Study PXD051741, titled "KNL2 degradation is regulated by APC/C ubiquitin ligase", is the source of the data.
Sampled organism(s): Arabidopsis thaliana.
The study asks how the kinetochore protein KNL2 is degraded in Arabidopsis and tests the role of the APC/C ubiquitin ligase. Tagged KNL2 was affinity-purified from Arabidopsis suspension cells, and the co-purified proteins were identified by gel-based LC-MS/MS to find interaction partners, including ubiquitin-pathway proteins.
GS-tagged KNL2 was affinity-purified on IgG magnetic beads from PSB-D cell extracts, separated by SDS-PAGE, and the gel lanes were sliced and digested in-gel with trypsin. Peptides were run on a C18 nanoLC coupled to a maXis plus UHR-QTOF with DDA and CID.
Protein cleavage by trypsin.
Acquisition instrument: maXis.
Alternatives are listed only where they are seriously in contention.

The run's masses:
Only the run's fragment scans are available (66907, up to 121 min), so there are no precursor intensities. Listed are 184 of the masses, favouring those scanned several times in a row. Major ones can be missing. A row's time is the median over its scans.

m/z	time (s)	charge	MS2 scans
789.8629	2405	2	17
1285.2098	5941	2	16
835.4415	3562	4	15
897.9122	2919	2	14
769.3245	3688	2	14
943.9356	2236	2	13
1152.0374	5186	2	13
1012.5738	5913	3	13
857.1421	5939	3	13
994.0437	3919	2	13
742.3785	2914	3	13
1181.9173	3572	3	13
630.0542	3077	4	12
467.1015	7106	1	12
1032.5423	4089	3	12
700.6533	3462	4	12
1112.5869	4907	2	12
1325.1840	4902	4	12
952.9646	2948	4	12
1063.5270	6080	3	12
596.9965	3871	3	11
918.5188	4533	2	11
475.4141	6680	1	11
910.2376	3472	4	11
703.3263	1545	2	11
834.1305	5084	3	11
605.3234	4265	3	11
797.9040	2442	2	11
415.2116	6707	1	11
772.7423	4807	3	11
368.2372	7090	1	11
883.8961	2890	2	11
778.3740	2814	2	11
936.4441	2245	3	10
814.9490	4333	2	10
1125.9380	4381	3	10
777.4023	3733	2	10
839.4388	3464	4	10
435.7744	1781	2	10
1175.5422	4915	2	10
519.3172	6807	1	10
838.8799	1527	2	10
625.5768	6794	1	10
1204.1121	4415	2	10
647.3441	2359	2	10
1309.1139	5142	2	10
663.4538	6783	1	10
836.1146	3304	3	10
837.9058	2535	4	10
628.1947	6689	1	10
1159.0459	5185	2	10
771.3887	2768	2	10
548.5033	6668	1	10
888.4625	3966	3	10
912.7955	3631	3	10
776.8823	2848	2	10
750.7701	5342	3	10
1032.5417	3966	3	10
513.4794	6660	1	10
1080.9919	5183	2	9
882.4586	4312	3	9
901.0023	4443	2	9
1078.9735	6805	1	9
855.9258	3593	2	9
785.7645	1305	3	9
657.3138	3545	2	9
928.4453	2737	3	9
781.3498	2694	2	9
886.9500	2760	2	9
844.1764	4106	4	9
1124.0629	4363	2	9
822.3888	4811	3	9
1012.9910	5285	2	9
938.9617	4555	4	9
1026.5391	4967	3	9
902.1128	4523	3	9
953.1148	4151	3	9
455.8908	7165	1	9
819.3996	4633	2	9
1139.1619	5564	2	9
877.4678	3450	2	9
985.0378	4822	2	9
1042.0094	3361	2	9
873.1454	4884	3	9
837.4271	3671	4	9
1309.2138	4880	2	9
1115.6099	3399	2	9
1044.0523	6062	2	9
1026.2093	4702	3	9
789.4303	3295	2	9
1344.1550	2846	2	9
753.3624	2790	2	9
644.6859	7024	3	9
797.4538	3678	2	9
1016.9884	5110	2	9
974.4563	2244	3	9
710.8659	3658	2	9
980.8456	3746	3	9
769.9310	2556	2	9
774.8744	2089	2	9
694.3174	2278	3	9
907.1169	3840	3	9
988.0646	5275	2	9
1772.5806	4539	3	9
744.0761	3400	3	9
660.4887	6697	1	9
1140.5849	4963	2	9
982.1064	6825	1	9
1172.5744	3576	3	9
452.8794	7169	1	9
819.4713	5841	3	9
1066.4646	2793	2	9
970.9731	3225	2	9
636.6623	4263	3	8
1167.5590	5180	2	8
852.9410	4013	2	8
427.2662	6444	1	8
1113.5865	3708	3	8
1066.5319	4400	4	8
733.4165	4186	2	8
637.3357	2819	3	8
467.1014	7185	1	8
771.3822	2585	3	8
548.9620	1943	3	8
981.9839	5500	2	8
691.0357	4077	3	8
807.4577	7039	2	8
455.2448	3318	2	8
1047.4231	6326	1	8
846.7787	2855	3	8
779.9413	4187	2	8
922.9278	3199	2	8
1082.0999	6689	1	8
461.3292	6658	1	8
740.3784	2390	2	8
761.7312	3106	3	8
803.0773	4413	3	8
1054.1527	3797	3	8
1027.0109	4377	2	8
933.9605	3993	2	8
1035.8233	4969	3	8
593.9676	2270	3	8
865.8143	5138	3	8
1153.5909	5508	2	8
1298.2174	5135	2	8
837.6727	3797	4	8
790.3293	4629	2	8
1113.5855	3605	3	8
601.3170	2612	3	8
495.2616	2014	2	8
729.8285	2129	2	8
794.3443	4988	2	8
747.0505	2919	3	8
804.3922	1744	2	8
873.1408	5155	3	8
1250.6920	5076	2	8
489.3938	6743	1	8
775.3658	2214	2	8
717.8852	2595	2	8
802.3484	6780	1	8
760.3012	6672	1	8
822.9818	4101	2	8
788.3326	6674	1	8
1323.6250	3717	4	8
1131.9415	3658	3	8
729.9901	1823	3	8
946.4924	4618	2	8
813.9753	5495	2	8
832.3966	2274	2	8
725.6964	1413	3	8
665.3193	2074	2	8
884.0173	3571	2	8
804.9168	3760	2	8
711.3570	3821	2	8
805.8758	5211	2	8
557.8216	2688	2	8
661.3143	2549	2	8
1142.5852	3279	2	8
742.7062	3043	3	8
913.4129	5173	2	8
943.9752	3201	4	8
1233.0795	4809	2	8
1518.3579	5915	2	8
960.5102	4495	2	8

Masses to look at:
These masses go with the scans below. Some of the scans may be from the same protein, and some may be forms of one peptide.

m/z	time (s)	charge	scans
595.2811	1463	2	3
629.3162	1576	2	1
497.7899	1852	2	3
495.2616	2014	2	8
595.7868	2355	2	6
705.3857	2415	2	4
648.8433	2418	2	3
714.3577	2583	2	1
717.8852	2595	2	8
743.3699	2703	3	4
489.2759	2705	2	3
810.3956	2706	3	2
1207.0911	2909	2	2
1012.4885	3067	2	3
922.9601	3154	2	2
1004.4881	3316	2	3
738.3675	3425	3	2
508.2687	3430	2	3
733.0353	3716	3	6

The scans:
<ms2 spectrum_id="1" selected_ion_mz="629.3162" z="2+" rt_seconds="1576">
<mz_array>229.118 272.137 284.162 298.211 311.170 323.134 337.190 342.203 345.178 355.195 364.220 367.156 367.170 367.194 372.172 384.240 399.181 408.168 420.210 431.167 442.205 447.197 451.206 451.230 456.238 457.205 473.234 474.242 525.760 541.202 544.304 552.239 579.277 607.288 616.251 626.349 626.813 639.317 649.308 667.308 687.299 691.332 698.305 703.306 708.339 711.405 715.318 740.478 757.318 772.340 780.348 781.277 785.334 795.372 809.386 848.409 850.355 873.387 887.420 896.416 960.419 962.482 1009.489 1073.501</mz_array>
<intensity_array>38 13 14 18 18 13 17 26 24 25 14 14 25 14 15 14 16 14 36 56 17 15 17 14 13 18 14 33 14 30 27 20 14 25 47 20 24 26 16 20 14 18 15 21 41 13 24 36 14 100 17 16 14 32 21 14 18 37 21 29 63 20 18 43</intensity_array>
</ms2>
Candidates, best first:
* AIISTGVGQHQM(+15.99) (secure)
From: Acetolactate synthase, chloroplastic (ALS, P17597)
Ions assigned: 298.211 is b(3)+, 345.178 is int. STGV, 367.170 is y(3)-CH4SO+, 431.167 is y(3)+, 451.206 is int. GQHQ, 616.251 is y(5)+, 708.339 is y(7)-CH4SO+, 715.318 is y(6)+, 772.340 is y(7)+, 809.386 is y(8)-CH4SO+, 873.387 is y(8)+, 896.416 is y(9)-CH4SO+, 960.419 is y(9)+, 1073.501 is y(10)+

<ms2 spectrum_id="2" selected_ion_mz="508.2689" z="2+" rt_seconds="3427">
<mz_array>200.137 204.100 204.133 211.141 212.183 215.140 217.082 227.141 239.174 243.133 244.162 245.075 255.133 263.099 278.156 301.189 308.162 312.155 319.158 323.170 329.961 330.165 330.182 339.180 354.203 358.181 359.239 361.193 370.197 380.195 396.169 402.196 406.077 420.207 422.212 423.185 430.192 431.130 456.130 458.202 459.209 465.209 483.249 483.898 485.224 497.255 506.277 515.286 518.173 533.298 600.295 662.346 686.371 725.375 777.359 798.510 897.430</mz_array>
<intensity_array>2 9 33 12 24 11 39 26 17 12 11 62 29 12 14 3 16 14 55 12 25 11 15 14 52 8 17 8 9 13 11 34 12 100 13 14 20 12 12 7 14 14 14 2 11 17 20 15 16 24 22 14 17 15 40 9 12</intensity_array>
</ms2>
Candidates, best first:
* (+26.02)-VLDELTDGK (probable)
From: Acetolactate synthase, chloroplastic (ALS, P17597)
Ions assigned: 204.133 is y(2)+, 239.174 is b(2)+, 312.155 is int. LTD-H2O, 319.158 is y(3)+, 330.165 is int. LTD, 354.203 is b(3)+, 402.196 is y(4)-H2O+, 420.207 is y(4)+, 459.209 is int. DELT, 483.249 is b(4)+, 515.286 is y(5)-H2O+, 533.298 is y(5)+, 662.346 is y(6)+, 777.359 is y(7)+

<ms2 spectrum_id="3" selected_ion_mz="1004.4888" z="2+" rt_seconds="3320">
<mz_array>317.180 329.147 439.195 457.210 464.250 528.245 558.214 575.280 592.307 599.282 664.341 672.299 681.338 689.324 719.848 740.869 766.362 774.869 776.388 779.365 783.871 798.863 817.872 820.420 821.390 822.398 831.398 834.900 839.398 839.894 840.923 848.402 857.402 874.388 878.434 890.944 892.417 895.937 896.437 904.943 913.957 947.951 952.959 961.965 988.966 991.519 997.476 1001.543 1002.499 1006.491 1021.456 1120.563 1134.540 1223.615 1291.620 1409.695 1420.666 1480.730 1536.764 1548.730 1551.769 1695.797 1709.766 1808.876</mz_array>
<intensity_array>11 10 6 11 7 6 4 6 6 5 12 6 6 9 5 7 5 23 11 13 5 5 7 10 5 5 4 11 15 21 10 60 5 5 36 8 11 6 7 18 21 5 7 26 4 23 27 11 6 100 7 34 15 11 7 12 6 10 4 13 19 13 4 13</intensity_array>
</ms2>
Candidates, best first:
* AIISTGVGQHQMWAAQFY (favoured)
From: Acetolactate synthase, chloroplastic (ALS, P17597), if the peptide is right
Ions assigned: 329.147 is y(2)+, 439.195 is y(3)-H2O+, 457.210 is y(3)+, 528.245 is y(4)+, 599.282 is y(5)+, 740.869 is b(14)++, 776.388 is b(15)++, 904.943 is b(17)-H2O++, 913.957 is b(17)++, 1223.615 is b(12)+, 1409.695 is b(13)+, 1480.730 is b(14)+, 1551.769 is b(15)+, 1808.876 is b(17)-H2O+

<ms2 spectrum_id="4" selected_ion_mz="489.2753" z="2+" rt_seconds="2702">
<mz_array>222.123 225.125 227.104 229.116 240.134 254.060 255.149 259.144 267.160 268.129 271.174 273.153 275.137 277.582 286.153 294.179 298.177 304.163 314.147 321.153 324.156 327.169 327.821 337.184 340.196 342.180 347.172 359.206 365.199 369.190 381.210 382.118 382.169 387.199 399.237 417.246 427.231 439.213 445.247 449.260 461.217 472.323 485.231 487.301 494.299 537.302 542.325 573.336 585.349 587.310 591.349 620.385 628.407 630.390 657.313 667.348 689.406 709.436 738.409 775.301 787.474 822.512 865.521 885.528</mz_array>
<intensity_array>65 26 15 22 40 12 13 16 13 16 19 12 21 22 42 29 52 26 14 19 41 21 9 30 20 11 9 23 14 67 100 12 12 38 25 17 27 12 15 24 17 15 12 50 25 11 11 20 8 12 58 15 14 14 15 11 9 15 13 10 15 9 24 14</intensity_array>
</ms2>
Candidates, best first:
* (-17.03)-QKFPLSFK (secure)
From: Acetolactate synthase, chloroplastic (ALS, P17597)
Ions assigned: 222.123 is b(2)-H2O+, 240.134 is b(2)+, 294.179 is y(2)+, 359.206 is a(3)+, 369.190 is b(3)-H2O+, 381.210 is y(3)+, 387.199 is b(3)+, 494.299 is y(4)+, 573.336 is y(5)-H2O+, 591.349 is y(5)+, 667.348 is b(6)-NH3+, 738.409 is y(6)+

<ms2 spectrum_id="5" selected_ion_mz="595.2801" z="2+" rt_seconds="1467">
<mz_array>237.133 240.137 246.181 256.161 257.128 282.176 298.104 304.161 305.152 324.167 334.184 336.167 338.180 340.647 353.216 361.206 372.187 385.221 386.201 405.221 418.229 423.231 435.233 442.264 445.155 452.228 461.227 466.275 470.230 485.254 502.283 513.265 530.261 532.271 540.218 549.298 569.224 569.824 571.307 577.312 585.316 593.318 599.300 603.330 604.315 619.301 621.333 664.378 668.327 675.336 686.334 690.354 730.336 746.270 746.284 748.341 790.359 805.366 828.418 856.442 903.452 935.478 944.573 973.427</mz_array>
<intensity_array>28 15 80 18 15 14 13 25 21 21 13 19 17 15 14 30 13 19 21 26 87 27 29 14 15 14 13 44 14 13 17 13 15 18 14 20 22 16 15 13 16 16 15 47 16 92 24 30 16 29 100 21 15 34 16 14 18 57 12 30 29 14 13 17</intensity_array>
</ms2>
Candidates, best first:
* TPHVSVC(+47.98)GDVK (favoured)
From: Acetolactate synthase, chloroplastic (ALS, P17597), if the peptide is right
Ions assigned: 246.181 is y(2)+, 324.167 is int. HVS, 336.167 is b(3)+, 361.206 is y(3)+, 418.229 is y(4)+, 423.231 is int. HVSV, 435.233 is b(4)+, 569.224 is y(5)+, 603.330 is b(6)-H2O+, 621.333 is b(6)+, 973.427 is y(9)-H2O+

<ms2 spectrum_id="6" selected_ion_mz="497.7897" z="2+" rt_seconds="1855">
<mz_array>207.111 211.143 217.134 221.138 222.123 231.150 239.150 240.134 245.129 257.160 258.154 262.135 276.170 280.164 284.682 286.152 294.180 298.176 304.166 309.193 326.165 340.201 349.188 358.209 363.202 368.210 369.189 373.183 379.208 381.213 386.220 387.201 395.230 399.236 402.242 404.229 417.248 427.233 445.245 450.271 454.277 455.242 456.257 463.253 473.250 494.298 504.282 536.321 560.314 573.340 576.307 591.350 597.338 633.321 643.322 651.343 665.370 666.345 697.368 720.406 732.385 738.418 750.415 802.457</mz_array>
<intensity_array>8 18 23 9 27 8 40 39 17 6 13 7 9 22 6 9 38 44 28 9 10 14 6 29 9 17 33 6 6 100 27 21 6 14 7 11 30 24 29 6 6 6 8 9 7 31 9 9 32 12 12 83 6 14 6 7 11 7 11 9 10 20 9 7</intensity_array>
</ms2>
Against scan 4, this peptide measures about 17.03 Da heavier. The peaks in common include scan 4's y(2)+, y(3)+, y(4)+, y(5)+ and y(6)+. Moved by the same mass: scan 4's b(2)+ to 257.160, b(3)+ to 404.229.
Candidates, best first:
* QKFPLSFK (secure)
From: Acetolactate synthase, chloroplastic (ALS, P17597)
Ions assigned: 211.143 is int. PL, 217.134 is int. FP-CO, 239.150 is b(2)-H2O+, 240.134 is b(2)-NH3+, 245.129 is int. FP, 257.160 is b(2)+, 276.170 is y(2)-H2O+, 280.164 is int. PLS-H2O, 294.180 is y(2)+, 298.176 is int. PLS, 363.202 is y(3)-H2O+, 381.213 is y(3)+, 386.220 is b(3)-H2O+, 387.201 is b(3)-NH3+, 404.229 is b(3)+, 445.245 is int. FPLS, 494.298 is y(4)+, 573.340 is y(5)-H2O+, 591.350 is y(5)+, 597.338 is b(5)-NH3+, 720.406 is y(6)-H2O+, 738.418 is y(6)+

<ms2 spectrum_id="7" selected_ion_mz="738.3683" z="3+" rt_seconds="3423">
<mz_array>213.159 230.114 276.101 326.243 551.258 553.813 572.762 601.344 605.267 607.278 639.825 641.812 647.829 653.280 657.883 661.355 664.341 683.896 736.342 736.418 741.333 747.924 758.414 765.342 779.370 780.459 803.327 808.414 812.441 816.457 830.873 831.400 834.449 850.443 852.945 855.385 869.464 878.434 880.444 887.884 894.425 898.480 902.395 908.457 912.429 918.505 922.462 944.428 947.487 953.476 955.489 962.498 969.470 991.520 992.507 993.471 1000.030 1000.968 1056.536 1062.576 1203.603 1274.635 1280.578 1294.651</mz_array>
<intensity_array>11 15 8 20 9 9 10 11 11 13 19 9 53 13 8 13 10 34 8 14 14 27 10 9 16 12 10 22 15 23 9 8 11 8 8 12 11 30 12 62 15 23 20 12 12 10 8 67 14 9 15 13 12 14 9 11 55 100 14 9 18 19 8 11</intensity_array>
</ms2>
Candidates, best first:
* VLLLNN(+0.98)QHLGM(+15.99)VMQWEDR (outside chance)
* VLLLNN(+0.98)QHLGMVM(+15.99)QWEDR (outside chance)
* VLLLN(+0.98)NQHLGM(+15.99)VMQWEDR (outside chance)
From: Acetolactate synthase, chloroplastic (ALS, P17597), if the peptide is right
Ions assigned for the first candidate: 213.159 is b(2)+, 326.243 is b(3)+, 605.267 is y(4)+, 887.884 is y(14)++, 912.429 is y(15)-CH4SO++, 944.428 is y(15)++, 953.476 is b(16)-H2O++, 1000.968 is y(16)++, 1280.578 is y(10)+

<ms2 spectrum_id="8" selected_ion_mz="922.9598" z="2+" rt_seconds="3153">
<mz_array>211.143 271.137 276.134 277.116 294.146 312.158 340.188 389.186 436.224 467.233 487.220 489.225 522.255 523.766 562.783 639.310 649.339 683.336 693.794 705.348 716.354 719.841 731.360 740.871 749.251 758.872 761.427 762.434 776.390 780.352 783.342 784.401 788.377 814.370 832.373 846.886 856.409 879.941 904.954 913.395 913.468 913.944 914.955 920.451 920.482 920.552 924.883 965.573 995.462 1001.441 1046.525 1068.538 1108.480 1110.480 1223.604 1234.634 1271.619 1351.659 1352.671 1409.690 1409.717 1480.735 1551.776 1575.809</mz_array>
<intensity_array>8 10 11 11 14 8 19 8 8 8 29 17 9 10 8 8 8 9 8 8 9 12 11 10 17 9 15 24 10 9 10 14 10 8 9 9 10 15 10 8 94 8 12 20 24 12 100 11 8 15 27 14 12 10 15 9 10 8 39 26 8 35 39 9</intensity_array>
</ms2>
Candidates, best first:
* AIISTGVGQHQMWAAQF (outside chance)
From: Acetolactate synthase, chloroplastic (ALS, P17597), if the peptide is right
Ions assigned: 276.134 is y(2)-H2O+, 277.116 is y(2)-NH3+, 294.146 is y(2)+, 436.224 is y(4)+, 705.348 is b(13)++, 740.871 is b(14)++, 776.390 is b(15)++, 913.944 is prec-H2O++, 1001.441 is y(8)-NH3+, 1223.604 is b(12)+, 1409.690 is b(13)+, 1480.735 is b(14)+, 1551.776 is b(15)+

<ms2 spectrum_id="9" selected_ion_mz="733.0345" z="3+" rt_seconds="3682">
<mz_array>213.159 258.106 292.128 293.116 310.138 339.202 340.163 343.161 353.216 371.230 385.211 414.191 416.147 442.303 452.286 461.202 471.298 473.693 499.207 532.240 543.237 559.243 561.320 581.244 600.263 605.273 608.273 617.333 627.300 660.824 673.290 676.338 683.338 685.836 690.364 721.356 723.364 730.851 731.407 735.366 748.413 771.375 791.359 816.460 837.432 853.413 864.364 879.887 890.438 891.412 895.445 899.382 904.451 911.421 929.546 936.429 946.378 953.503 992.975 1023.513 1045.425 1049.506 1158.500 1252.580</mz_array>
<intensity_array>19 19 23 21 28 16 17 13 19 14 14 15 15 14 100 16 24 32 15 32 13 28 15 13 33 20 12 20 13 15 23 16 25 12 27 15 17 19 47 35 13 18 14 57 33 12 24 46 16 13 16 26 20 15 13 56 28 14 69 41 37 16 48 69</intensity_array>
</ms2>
Candidates, best first:
* VLLLNN(+0.98)QHLGMVMQWEDR (outside chance)
* VLLLN(+0.98)NQHLGMVMQWEDR (outside chance)
* VLLLNNQ(+0.98)HLGMVMQWEDR (outside chance)
From: Acetolactate synthase, chloroplastic (ALS, P17597), if the peptide is right
Ions assigned for the first candidate: 213.159 is b(2)+, 605.273 is y(4)+, 864.364 is y(6)+, 879.887 is y(14)++, 936.429 is y(15)++, 992.975 is y(16)++, 1049.506 is y(17)++

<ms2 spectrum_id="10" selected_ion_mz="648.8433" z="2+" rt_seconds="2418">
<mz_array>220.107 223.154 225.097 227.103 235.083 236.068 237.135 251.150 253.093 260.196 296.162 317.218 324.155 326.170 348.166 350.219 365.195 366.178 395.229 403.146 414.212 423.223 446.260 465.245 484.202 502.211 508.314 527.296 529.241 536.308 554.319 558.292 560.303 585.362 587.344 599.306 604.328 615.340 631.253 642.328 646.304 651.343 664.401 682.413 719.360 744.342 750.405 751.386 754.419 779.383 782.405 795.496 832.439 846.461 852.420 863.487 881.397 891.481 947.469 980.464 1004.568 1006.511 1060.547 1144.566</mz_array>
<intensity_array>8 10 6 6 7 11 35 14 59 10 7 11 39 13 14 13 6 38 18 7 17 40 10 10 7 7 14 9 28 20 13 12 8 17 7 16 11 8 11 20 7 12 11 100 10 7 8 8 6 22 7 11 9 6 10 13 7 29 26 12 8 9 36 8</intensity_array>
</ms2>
Candidates, best first:
* VHIDIDSAEIGK (secure)
From: Acetolactate synthase, chloroplastic (ALS, P17597)
Ions assigned: 237.135 is b(2)+, 317.218 is y(3)+, 350.219 is b(3)+, 446.260 is y(4)+, 465.245 is b(4)+, 599.306 is y(11)++, 604.328 is y(6)+, 719.360 is y(7)+, 832.439 is y(8)+, 947.469 is y(9)+, 980.464 is b(9)+, 1060.547 is y(10)+

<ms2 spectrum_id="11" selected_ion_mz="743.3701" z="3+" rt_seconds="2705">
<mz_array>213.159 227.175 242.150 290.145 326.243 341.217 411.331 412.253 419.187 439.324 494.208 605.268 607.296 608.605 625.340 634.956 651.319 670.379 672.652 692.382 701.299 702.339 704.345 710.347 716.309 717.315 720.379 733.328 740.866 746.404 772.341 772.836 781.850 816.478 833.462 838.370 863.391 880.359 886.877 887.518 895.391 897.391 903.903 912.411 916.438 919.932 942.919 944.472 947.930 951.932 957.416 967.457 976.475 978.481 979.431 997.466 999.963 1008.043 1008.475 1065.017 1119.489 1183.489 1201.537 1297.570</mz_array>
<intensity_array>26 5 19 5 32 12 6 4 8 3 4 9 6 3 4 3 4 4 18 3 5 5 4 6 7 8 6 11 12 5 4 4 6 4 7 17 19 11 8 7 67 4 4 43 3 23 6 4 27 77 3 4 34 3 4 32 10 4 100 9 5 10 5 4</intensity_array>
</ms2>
Candidates, best first:
* VLLLNNQHLGM(+15.99)VM(+15.99)QWEDR (secure)
From: Acetolactate synthase, chloroplastic (ALS, P17597)
Ions assigned: 213.159 is b(2)+, 227.175 is int. LL, 290.145 is y(2)+, 326.243 is b(3)+, 341.217 is int. LLN, 411.331 is a(4)+, 419.187 is y(3)+, 439.324 is b(4)+, 494.208 is int. NNQH, 605.268 is y(4)+, 625.340 is b(11)++, 634.956 is y(15)+++, 672.652 is y(16)+++, 710.347 is y(17)+++, 717.315 is y(11)++, 733.328 is y(5)+, 772.341 is y(12)-H2O++, 772.836 is y(12)-NH3++, 838.370 is y(13)++, 863.391 is y(14)-CH4SO++, 880.359 is y(6)+, 886.877 is y(14)-NH3++, 895.391 is y(14)++, 919.932 is y(15)-CH4SO++, 942.919 is y(15)-H2O++, 951.932 is y(15)++, 976.475 is y(16)-CH4SO++, 979.431 is y(7)+, 999.963 is y(16)-NH3++, 1008.475 is y(16)++, 1065.017 is y(17)++, 1119.489 is y(9)-CH4SO+, 1183.489 is y(9)+

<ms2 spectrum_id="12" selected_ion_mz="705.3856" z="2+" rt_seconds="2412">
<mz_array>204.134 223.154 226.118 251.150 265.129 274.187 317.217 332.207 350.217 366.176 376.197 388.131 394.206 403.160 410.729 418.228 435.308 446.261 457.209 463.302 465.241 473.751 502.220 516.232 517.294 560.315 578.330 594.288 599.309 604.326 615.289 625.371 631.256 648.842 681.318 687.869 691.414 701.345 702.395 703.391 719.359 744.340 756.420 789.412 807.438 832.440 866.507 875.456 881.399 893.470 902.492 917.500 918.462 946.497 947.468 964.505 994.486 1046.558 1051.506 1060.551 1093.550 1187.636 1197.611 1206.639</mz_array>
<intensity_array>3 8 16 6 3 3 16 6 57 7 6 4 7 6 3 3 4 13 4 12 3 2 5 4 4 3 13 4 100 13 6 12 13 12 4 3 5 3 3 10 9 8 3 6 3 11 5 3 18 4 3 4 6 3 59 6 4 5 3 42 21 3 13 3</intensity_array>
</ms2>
Relative to scan 10, this peptide measures about 113.08 Da heavier. The peaks in common include that scan's y(3)+, y(4)+, y(6)+, y(7)+, y(8)+, y(9)+, y(10)+ and y(11)++. Shifted by that mass: scan 10's b(2)+ to 350.217 (b(3)+ here), b(3)+ to 463.302 (b(4)+ here), b(4)+ to 578.330 (b(5)+ here), b(9)+ to 1093.550 (b(10)+ here).
Candidates, best first:
* IVHIDIDSAEIGK (secure)
From: Acetolactate synthase, chloroplastic (ALS, P17597)
Ions assigned: 204.134 is y(2)+, 223.154 is int. HI-CO, 251.150 is int. HI, 317.217 is y(3)+, 332.207 is b(3)-H2O+, 350.217 is b(3)+, 366.176 is int. HID, 435.308 is a(4)+, 446.261 is y(4)+, 463.302 is b(4)+, 465.241 is int. VHID, 473.751 is b(9)-H2O++, 517.294 is y(5)+, 560.315 is b(5)-H2O+, 578.330 is b(5)+, 599.309 is y(11)++, 604.326 is y(6)+, 648.842 is y(12)++, 691.414 is b(6)+, 701.345 is y(7)-H2O+, 719.359 is y(7)+, 832.440 is y(8)+, 875.456 is b(8)-H2O+, 893.470 is b(8)+, 946.497 is b(9)-H2O+, 947.468 is y(9)+, 964.505 is b(9)+, 1060.551 is y(10)+, 1093.550 is b(10)+, 1197.611 is y(11)+, 1206.639 is b(11)+

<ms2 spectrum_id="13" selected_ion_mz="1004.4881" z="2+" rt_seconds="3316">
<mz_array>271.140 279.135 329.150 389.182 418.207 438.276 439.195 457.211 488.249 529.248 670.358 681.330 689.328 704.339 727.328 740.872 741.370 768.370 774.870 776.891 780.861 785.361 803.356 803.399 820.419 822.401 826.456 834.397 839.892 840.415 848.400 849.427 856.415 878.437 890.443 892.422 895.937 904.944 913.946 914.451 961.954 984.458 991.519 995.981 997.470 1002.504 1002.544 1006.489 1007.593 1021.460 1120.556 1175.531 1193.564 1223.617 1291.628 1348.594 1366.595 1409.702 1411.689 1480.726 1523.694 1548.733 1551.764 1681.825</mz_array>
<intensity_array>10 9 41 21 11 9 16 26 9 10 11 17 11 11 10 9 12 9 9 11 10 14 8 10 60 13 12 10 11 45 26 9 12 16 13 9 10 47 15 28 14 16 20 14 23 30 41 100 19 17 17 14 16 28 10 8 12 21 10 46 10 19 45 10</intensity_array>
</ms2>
Candidates, best first:
* AIISTGVGQHQMWAAQFY (favoured)
From: Acetolactate synthase, chloroplastic (ALS, P17597), if the peptide is right
Ions assigned: 271.140 is int. AAQ, 329.150 is y(2)+, 418.207 is int. AAQF, 439.195 is y(3)-H2O+, 457.211 is y(3)+, 740.872 is b(14)++, 741.370 is b(14)++ 13C, 785.361 is y(6)+, 803.356 is y(14)-H2O++, 840.415 is b(16)++, 904.944 is b(17)-H2O++, 913.946 is b(17)++, 914.451 is b(17)++ 13C, 995.981 is prec-NH3++, 1223.617 is b(12)+, 1366.595 is y(11)+, 1409.702 is b(13)+, 1480.726 is b(14)+, 1551.764 is b(15)+

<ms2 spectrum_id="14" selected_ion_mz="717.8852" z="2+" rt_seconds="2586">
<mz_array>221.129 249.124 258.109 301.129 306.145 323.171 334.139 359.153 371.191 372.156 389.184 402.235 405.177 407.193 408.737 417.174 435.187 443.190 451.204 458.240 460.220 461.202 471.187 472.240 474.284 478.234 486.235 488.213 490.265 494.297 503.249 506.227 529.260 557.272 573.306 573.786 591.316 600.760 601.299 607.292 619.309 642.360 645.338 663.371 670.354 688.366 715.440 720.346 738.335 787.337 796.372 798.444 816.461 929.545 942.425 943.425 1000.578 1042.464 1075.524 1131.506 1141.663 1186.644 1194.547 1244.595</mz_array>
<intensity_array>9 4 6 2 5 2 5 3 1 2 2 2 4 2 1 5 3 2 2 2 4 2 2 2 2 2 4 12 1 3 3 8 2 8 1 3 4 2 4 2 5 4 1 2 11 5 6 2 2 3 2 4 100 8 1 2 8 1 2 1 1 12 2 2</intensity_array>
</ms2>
Candidates, best first:
* TFGEAIPPQYAIK (secure)
From: Acetolactate synthase, chloroplastic (ALS, P17597)
Ions assigned: 221.129 is a(2)+, 249.124 is b(2)+, 258.109 is int. GEA, 306.145 is b(3)+, 323.171 is int. PPQ, 334.139 is int. FGE, 371.191 is int. GEAI, 389.184 is int. PQY, 405.177 is int. FGEA, 407.193 is a(4)+, 408.737 is y(7)++, 417.174 is b(4)-H2O+, 435.187 is b(4)+, 460.220 is int. PQYA, 486.235 is int. PPQY, 488.213 is b(5)-H2O+, 494.297 is y(4)+, 506.227 is b(5)+, 557.272 is int. PPQYA, 573.306 is int. PQYAI, 591.316 is a(6)+, 601.299 is b(6)-H2O+, 619.309 is b(6)+, 670.354 is int. PPQYAI, 816.461 is y(7)+, 929.545 is y(8)+, 1000.578 is y(9)+, 1186.644 is y(11)+

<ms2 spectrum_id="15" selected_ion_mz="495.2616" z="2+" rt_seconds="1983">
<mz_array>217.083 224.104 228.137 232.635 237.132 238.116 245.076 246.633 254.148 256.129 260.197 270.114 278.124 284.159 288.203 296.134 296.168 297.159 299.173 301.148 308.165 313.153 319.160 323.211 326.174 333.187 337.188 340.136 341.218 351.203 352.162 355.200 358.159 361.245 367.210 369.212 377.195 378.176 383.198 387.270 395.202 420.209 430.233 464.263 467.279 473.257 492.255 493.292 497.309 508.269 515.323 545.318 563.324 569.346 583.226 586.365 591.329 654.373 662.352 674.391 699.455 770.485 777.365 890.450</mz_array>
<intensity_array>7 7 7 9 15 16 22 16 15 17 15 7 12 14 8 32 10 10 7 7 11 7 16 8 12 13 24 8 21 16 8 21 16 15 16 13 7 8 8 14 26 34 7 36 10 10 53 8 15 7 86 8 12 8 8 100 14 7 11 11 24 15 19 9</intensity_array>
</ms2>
Compared with scan 2, this peptide measures about 26.01 Da lighter. The peaks in common include scan 2's y(3)+, y(4)+ and y(7)+.
Candidates, best first:
* VLDELTDGK (probable)
From: Acetolactate synthase, chloroplastic (ALS, P17597)
Ions assigned: 301.148 is y(3)-H2O+, 319.160 is y(3)+, 420.209 is y(4)+, 777.365 is y(7)+, 890.450 is y(8)+

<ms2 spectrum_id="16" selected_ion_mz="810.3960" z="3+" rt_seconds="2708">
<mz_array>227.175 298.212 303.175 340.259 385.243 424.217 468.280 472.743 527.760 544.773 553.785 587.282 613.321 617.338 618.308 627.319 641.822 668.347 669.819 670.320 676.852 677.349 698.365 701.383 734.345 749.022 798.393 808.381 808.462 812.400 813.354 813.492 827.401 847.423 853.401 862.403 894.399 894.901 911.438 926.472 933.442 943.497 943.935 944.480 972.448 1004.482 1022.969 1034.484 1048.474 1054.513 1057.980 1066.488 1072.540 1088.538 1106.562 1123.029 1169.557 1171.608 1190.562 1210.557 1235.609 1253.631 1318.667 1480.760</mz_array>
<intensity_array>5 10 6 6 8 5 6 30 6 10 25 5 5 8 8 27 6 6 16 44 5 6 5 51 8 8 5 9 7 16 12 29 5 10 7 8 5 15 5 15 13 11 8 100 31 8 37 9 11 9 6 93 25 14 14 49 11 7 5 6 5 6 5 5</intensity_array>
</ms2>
Candidates, best first:
* AIISTGVGQHQM(+15.99)WAAQFYNYK (secure)
From: Acetolactate synthase, chloroplastic (ALS, P17597)
Ions assigned: 298.212 is b(3)+, 385.243 is b(4)+, 424.217 is y(3)+, 468.280 is b(5)-H2O+, 587.282 is y(4)+, 734.345 is y(5)+, 749.022 is y(19)+++, 862.403 is y(6)+, 894.399 is y(14)++, 933.442 is y(7)+, 943.935 is y(15)++, 972.448 is y(16)++, 1004.482 is y(8)+, 1022.969 is y(17)++, 1034.484 is y(18)-CH4SO++, 1057.980 is y(18)-NH3++, 1066.488 is y(18)++, 1123.029 is y(19)++, 1190.562 is y(9)+

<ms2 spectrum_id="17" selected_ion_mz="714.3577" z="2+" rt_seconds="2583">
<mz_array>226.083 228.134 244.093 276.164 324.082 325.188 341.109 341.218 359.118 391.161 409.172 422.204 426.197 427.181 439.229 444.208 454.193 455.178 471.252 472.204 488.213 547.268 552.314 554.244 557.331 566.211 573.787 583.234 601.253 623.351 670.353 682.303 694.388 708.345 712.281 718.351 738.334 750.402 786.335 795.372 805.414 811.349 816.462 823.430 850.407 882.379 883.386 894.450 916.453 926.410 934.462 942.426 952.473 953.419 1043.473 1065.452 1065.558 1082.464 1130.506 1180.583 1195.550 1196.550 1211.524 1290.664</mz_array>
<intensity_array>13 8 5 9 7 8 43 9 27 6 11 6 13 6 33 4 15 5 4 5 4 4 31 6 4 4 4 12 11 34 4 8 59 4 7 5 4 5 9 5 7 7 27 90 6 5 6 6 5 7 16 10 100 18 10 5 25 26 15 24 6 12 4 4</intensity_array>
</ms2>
Compared with scan 1, the neutral mass is about 170.08 Da heavier. Shifted by that mass: scan 1's y(3)+ to 601.253 (y(4)+ here), y(5)+ to 786.335 (y(6)+ here), y(7)+ to 942.426 (y(8)+ here), y(8)+ to 1043.473 (y(9)+ here), y(9)+ to 1130.506 (y(10)+ here).
Candidates, best first:
* AIISTGVGQHQMW (probable)
From: Acetolactate synthase, chloroplastic (ALS, P17597)
Ions assigned: 601.253 is y(4)+, 712.281 is y(5)-NH3+, 786.335 is y(6)+, 942.426 is y(8)+, 1043.473 is y(9)+, 1130.506 is y(10)+

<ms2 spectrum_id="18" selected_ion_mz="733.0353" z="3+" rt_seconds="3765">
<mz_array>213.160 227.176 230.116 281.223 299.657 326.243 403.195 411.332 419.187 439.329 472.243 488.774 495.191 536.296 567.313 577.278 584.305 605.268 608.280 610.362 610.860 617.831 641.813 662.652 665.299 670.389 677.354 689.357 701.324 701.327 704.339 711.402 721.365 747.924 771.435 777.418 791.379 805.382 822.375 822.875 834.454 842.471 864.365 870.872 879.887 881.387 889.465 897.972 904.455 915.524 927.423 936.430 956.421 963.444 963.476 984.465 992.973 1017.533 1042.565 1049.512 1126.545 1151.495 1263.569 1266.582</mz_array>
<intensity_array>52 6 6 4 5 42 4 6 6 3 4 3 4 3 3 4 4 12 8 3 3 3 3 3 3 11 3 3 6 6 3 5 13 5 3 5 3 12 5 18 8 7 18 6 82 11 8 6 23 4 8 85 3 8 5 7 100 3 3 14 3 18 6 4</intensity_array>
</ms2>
Against scan 11, this peptide measures about 31.00 Da lighter. Recurring here: scan 11's b(2)+, b(3)+, b(4)+, y(3)+ and y(4)+. Shifted by that mass, divided by the ion's charge: scan 11's y(14)++ to 879.887, y(15)++ to 936.430, y(16)++ to 992.973, y(17)++ to 1049.512.
Candidates, best first:
* VLLLN(+0.98)NQHLGMVMQWEDR (uncertain)
* VLLLNN(+0.98)QHLGMVMQWEDR (outside chance)
* VLLLNNQ(+0.98)HLGMVMQWEDR (outside chance)
From: Acetolactate synthase, chloroplastic (ALS, P17597)
Ions assigned for the first candidate: 213.160 is b(2)+, 227.176 is int. LL, 326.243 is b(3)+, 411.332 is a(4)+, 419.187 is y(3)+, 439.329 is b(4)+, 605.268 is y(4)+, 617.831 is b(11)++, 701.324 is y(11)++, 822.375 is y(13)++, 864.365 is y(6)+, 879.887 is y(14)++, 927.423 is y(15)-H2O++, 936.430 is y(15)++, 963.444 is y(7)+, 984.465 is y(16)-NH3++, 992.973 is y(16)++, 1049.512 is y(17)++, 1151.495 is y(9)+

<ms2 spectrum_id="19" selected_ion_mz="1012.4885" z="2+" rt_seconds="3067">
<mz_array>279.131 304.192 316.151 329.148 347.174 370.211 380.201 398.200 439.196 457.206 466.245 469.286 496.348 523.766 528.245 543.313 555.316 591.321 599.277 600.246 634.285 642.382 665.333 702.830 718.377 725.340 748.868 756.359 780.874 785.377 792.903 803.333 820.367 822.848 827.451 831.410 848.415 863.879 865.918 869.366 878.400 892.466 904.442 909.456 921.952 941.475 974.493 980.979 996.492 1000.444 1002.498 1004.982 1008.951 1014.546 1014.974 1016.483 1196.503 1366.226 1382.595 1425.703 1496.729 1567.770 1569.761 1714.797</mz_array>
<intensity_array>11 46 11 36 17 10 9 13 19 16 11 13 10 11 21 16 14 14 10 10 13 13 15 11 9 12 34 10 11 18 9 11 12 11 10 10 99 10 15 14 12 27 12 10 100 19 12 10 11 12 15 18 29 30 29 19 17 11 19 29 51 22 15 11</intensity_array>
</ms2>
Compared with scan 16, this peptide measures about 405.20 Da lighter. Moved by the same mass, divided by the ion's charge: scan 16's y(5)+ to 329.148 (y(2)+ here), y(6)+ to 457.206 (y(3)+ here), y(7)+ to 528.245 (y(4)+ here), y(8)+ to 599.277 (y(5)+ here), y(17)++ to 820.367 (y(14)++ here).
Candidates, best first:
* AIISTGVGQHQM(+15.99)WAAQFY (secure)
From: Acetolactate synthase, chloroplastic (ALS, P17597)
Ions assigned: 329.148 is y(2)+, 347.174 is int. AQF, 439.196 is y(3)-H2O+, 457.206 is y(3)+, 528.245 is y(4)+, 543.313 is b(6)+, 599.277 is y(5)+, 642.382 is b(7)+, 748.868 is b(14)++, 820.367 is y(14)++, 827.451 is b(9)+, 848.415 is b(16)++, 863.879 is y(15)++, 921.952 is b(17)++, 1382.595 is y(11)+, 1425.703 is b(13)+, 1496.729 is b(14)+, 1567.770 is b(15)+

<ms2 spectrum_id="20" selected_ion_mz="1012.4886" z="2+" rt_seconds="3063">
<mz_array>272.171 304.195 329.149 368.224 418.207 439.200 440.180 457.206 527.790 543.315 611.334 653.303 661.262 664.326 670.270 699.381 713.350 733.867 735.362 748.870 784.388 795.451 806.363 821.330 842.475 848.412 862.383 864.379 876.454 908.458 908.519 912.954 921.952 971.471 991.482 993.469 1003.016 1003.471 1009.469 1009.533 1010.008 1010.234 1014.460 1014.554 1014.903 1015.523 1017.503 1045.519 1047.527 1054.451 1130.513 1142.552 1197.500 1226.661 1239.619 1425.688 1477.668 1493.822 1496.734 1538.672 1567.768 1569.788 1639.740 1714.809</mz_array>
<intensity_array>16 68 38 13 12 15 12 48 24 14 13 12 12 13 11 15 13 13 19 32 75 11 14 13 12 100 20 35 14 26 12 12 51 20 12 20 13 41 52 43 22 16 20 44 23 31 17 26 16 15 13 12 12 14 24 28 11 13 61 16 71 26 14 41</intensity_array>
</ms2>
The same precursor as scan 19 and at about the same time. Shared peaks include that scan's b(13)+, b(14)+, b(14)++, b(15)+, b(16)++, b(17)++, y(2)+ and y(3)+.
Candidates, best first:
* AIISTGVGQHQM(+15.99)WAAQFY (secure)
From: Acetolactate synthase, chloroplastic (ALS, P17597)
Ions assigned: 329.149 is y(2)+, 418.207 is int. AAQF, 439.200 is y(3)-H2O+, 440.180 is y(3)-NH3+, 457.206 is y(3)+, 543.315 is b(6)+, 713.350 is b(13)++, 748.870 is b(14)++, 784.388 is b(15)++, 848.412 is b(16)++, 912.954 is b(17)-H2O++, 921.952 is b(17)++, 1003.471 is prec-H2O++, 1197.500 is y(9)+, 1239.619 is b(12)+, 1425.688 is b(13)+, 1496.734 is b(14)+, 1538.672 is y(13)+, 1567.768 is b(15)+, 1639.740 is y(14)+

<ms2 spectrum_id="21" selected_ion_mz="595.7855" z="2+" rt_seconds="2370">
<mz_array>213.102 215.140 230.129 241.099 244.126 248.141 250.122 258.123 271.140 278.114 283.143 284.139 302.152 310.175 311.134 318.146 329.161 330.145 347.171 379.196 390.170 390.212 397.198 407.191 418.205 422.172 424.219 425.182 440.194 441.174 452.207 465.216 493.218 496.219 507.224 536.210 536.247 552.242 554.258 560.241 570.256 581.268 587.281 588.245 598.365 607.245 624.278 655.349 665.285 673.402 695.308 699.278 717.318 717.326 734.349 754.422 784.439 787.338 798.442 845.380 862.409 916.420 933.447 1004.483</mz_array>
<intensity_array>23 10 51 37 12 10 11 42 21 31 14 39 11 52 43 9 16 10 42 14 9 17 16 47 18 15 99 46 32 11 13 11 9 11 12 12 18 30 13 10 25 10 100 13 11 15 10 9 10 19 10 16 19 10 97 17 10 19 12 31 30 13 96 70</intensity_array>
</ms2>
Compared with scan 16, this peptide measures about 1238.61 Da lighter. The peaks in common include that scan's y(3)+, y(4)+, y(5)+, y(6)+, y(7)+ and y(8)+.
Candidates, best first:
* WAAQFYNYK (secure)
From: Acetolactate synthase, chloroplastic (ALS, P17597)
Ions assigned: 230.129 is a(2)+, 258.123 is b(2)+, 271.140 is int. AAQ, 278.114 is int. YN, 310.175 is y(2)+, 329.161 is b(3)+, 347.171 is int. AQF, 407.191 is y(3)-NH3+, 418.205 is int. AAQF, 424.219 is y(3)+, 425.182 is int. FYN, 440.194 is b(4)-NH3+, 441.174 is int. YNY, 570.256 is y(4)-NH3+, 587.281 is y(4)+, 588.245 is int. FYNY, 717.326 is y(5)-NH3+, 734.349 is y(5)+, 845.380 is y(6)-NH3+, 862.409 is y(6)+, 916.420 is y(7)-NH3+, 933.447 is y(7)+, 1004.483 is y(8)+

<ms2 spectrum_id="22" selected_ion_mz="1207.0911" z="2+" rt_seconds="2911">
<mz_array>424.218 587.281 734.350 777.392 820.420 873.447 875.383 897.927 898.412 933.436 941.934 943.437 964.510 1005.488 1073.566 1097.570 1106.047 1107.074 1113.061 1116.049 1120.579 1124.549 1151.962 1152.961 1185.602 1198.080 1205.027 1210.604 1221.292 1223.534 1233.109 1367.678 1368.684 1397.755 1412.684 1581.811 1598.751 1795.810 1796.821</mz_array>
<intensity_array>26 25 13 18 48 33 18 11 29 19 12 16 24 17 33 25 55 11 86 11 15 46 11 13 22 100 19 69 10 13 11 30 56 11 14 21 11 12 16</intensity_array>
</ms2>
Relative to scan 16, this peptide measures about 16.00 Da lighter. Shared peaks include that scan's y(3)+, y(4)+, y(5)+ and y(7)+.
Candidates, best first:
* AIISTGVGQHQMWAAQFYNYK (probable)
From: Acetolactate synthase, chloroplastic (ALS, P17597)
Ions assigned: 424.218 is y(3)+, 587.281 is y(4)+, 734.350 is y(5)+, 933.436 is y(7)+, 964.510 is b(10)+, 1198.080 is prec-H2O++

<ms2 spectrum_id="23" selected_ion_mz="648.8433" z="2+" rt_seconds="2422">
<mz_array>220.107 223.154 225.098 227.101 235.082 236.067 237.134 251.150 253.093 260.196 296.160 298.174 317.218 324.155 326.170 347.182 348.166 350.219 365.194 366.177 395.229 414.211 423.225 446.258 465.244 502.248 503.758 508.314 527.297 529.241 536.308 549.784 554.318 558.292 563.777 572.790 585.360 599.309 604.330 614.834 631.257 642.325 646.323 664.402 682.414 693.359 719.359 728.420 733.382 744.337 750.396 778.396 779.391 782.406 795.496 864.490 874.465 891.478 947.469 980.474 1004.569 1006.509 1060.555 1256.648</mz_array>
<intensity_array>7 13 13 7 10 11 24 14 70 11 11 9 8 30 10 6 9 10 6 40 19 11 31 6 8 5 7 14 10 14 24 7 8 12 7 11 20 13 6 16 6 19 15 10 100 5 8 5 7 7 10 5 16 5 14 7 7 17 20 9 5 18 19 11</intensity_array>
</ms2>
Same precursor as scan 10 and at about the same time. Recurring here: scan 10's b(9)+, y(3)+, y(4)+, y(6)+, y(7)+, y(9)+, y(10)+ and y(11)++.
Candidates, best first:
* VHIDIDSAEIGK (secure)
From: Acetolactate synthase, chloroplastic (ALS, P17597)
Ions assigned: 237.134 is b(2)+, 317.218 is y(3)+, 347.182 is b(6)++, 350.219 is b(3)+, 446.258 is y(4)+, 465.244 is b(4)+, 599.309 is y(11)++, 604.330 is y(6)+, 693.359 is b(6)+, 719.359 is y(7)+, 947.469 is y(9)+, 980.474 is b(9)+, 1060.555 is y(10)+

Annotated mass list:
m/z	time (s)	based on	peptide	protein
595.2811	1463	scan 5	TPHVSVC(+47.98)GDVK (uncertain)	ALS, if the peptide is right
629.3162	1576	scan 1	AIISTGVGQHQM(+15.99)	ALS
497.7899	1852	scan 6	QKFPLSFK	ALS
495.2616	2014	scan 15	VLDELTDGK	ALS
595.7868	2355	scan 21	WAAQFYNYK	ALS
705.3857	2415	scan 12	IVHIDIDSAEIGK	ALS
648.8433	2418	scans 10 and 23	VHIDIDSAEIGK	ALS
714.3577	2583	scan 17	AIISTGVGQHQMW	ALS
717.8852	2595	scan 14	TFGEAIPPQYAIK	ALS
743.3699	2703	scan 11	VLLLNNQHLGM(+15.99)VM(+15.99)QWEDR	ALS
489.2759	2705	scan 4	(-17.03)-QKFPLSFK	ALS
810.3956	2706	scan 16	AIISTGVGQHQM(+15.99)WAAQFYNYK	ALS
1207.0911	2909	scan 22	AIISTGVGQHQMWAAQFYNYK	ALS
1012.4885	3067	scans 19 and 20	AIISTGVGQHQM(+15.99)WAAQFY	ALS
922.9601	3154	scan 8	AIISTGVGQHQMWAAQF (only a guess)	ALS, if the peptide is right
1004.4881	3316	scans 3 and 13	AIISTGVGQHQMWAAQFY (uncertain)	ALS, if the peptide is right
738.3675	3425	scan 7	VLLLNN(+0.98)QHLGM(+15.99)VMQWEDR (only a guess)	ALS, if the peptide is right
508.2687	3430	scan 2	(+26.02)-VLDELTDGK	ALS
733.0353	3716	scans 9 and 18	VLLLN(+0.98)NQHLGMVMQWEDR (site uncertain)	ALS

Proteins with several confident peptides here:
- Scans 1, 2, 4, 6, 10, 11, 12, 14, 15, 16, 17, 18, 19, 20, 21, 22 and 23: 11 peptides of Acetolactate synthase, chloroplastic (ALS, P17597). These scans cover residues 391-403, 449-499 and 560-577 of its 670 residues. Scans 3, 5, 7, 8, 9 and 13 may belong here too.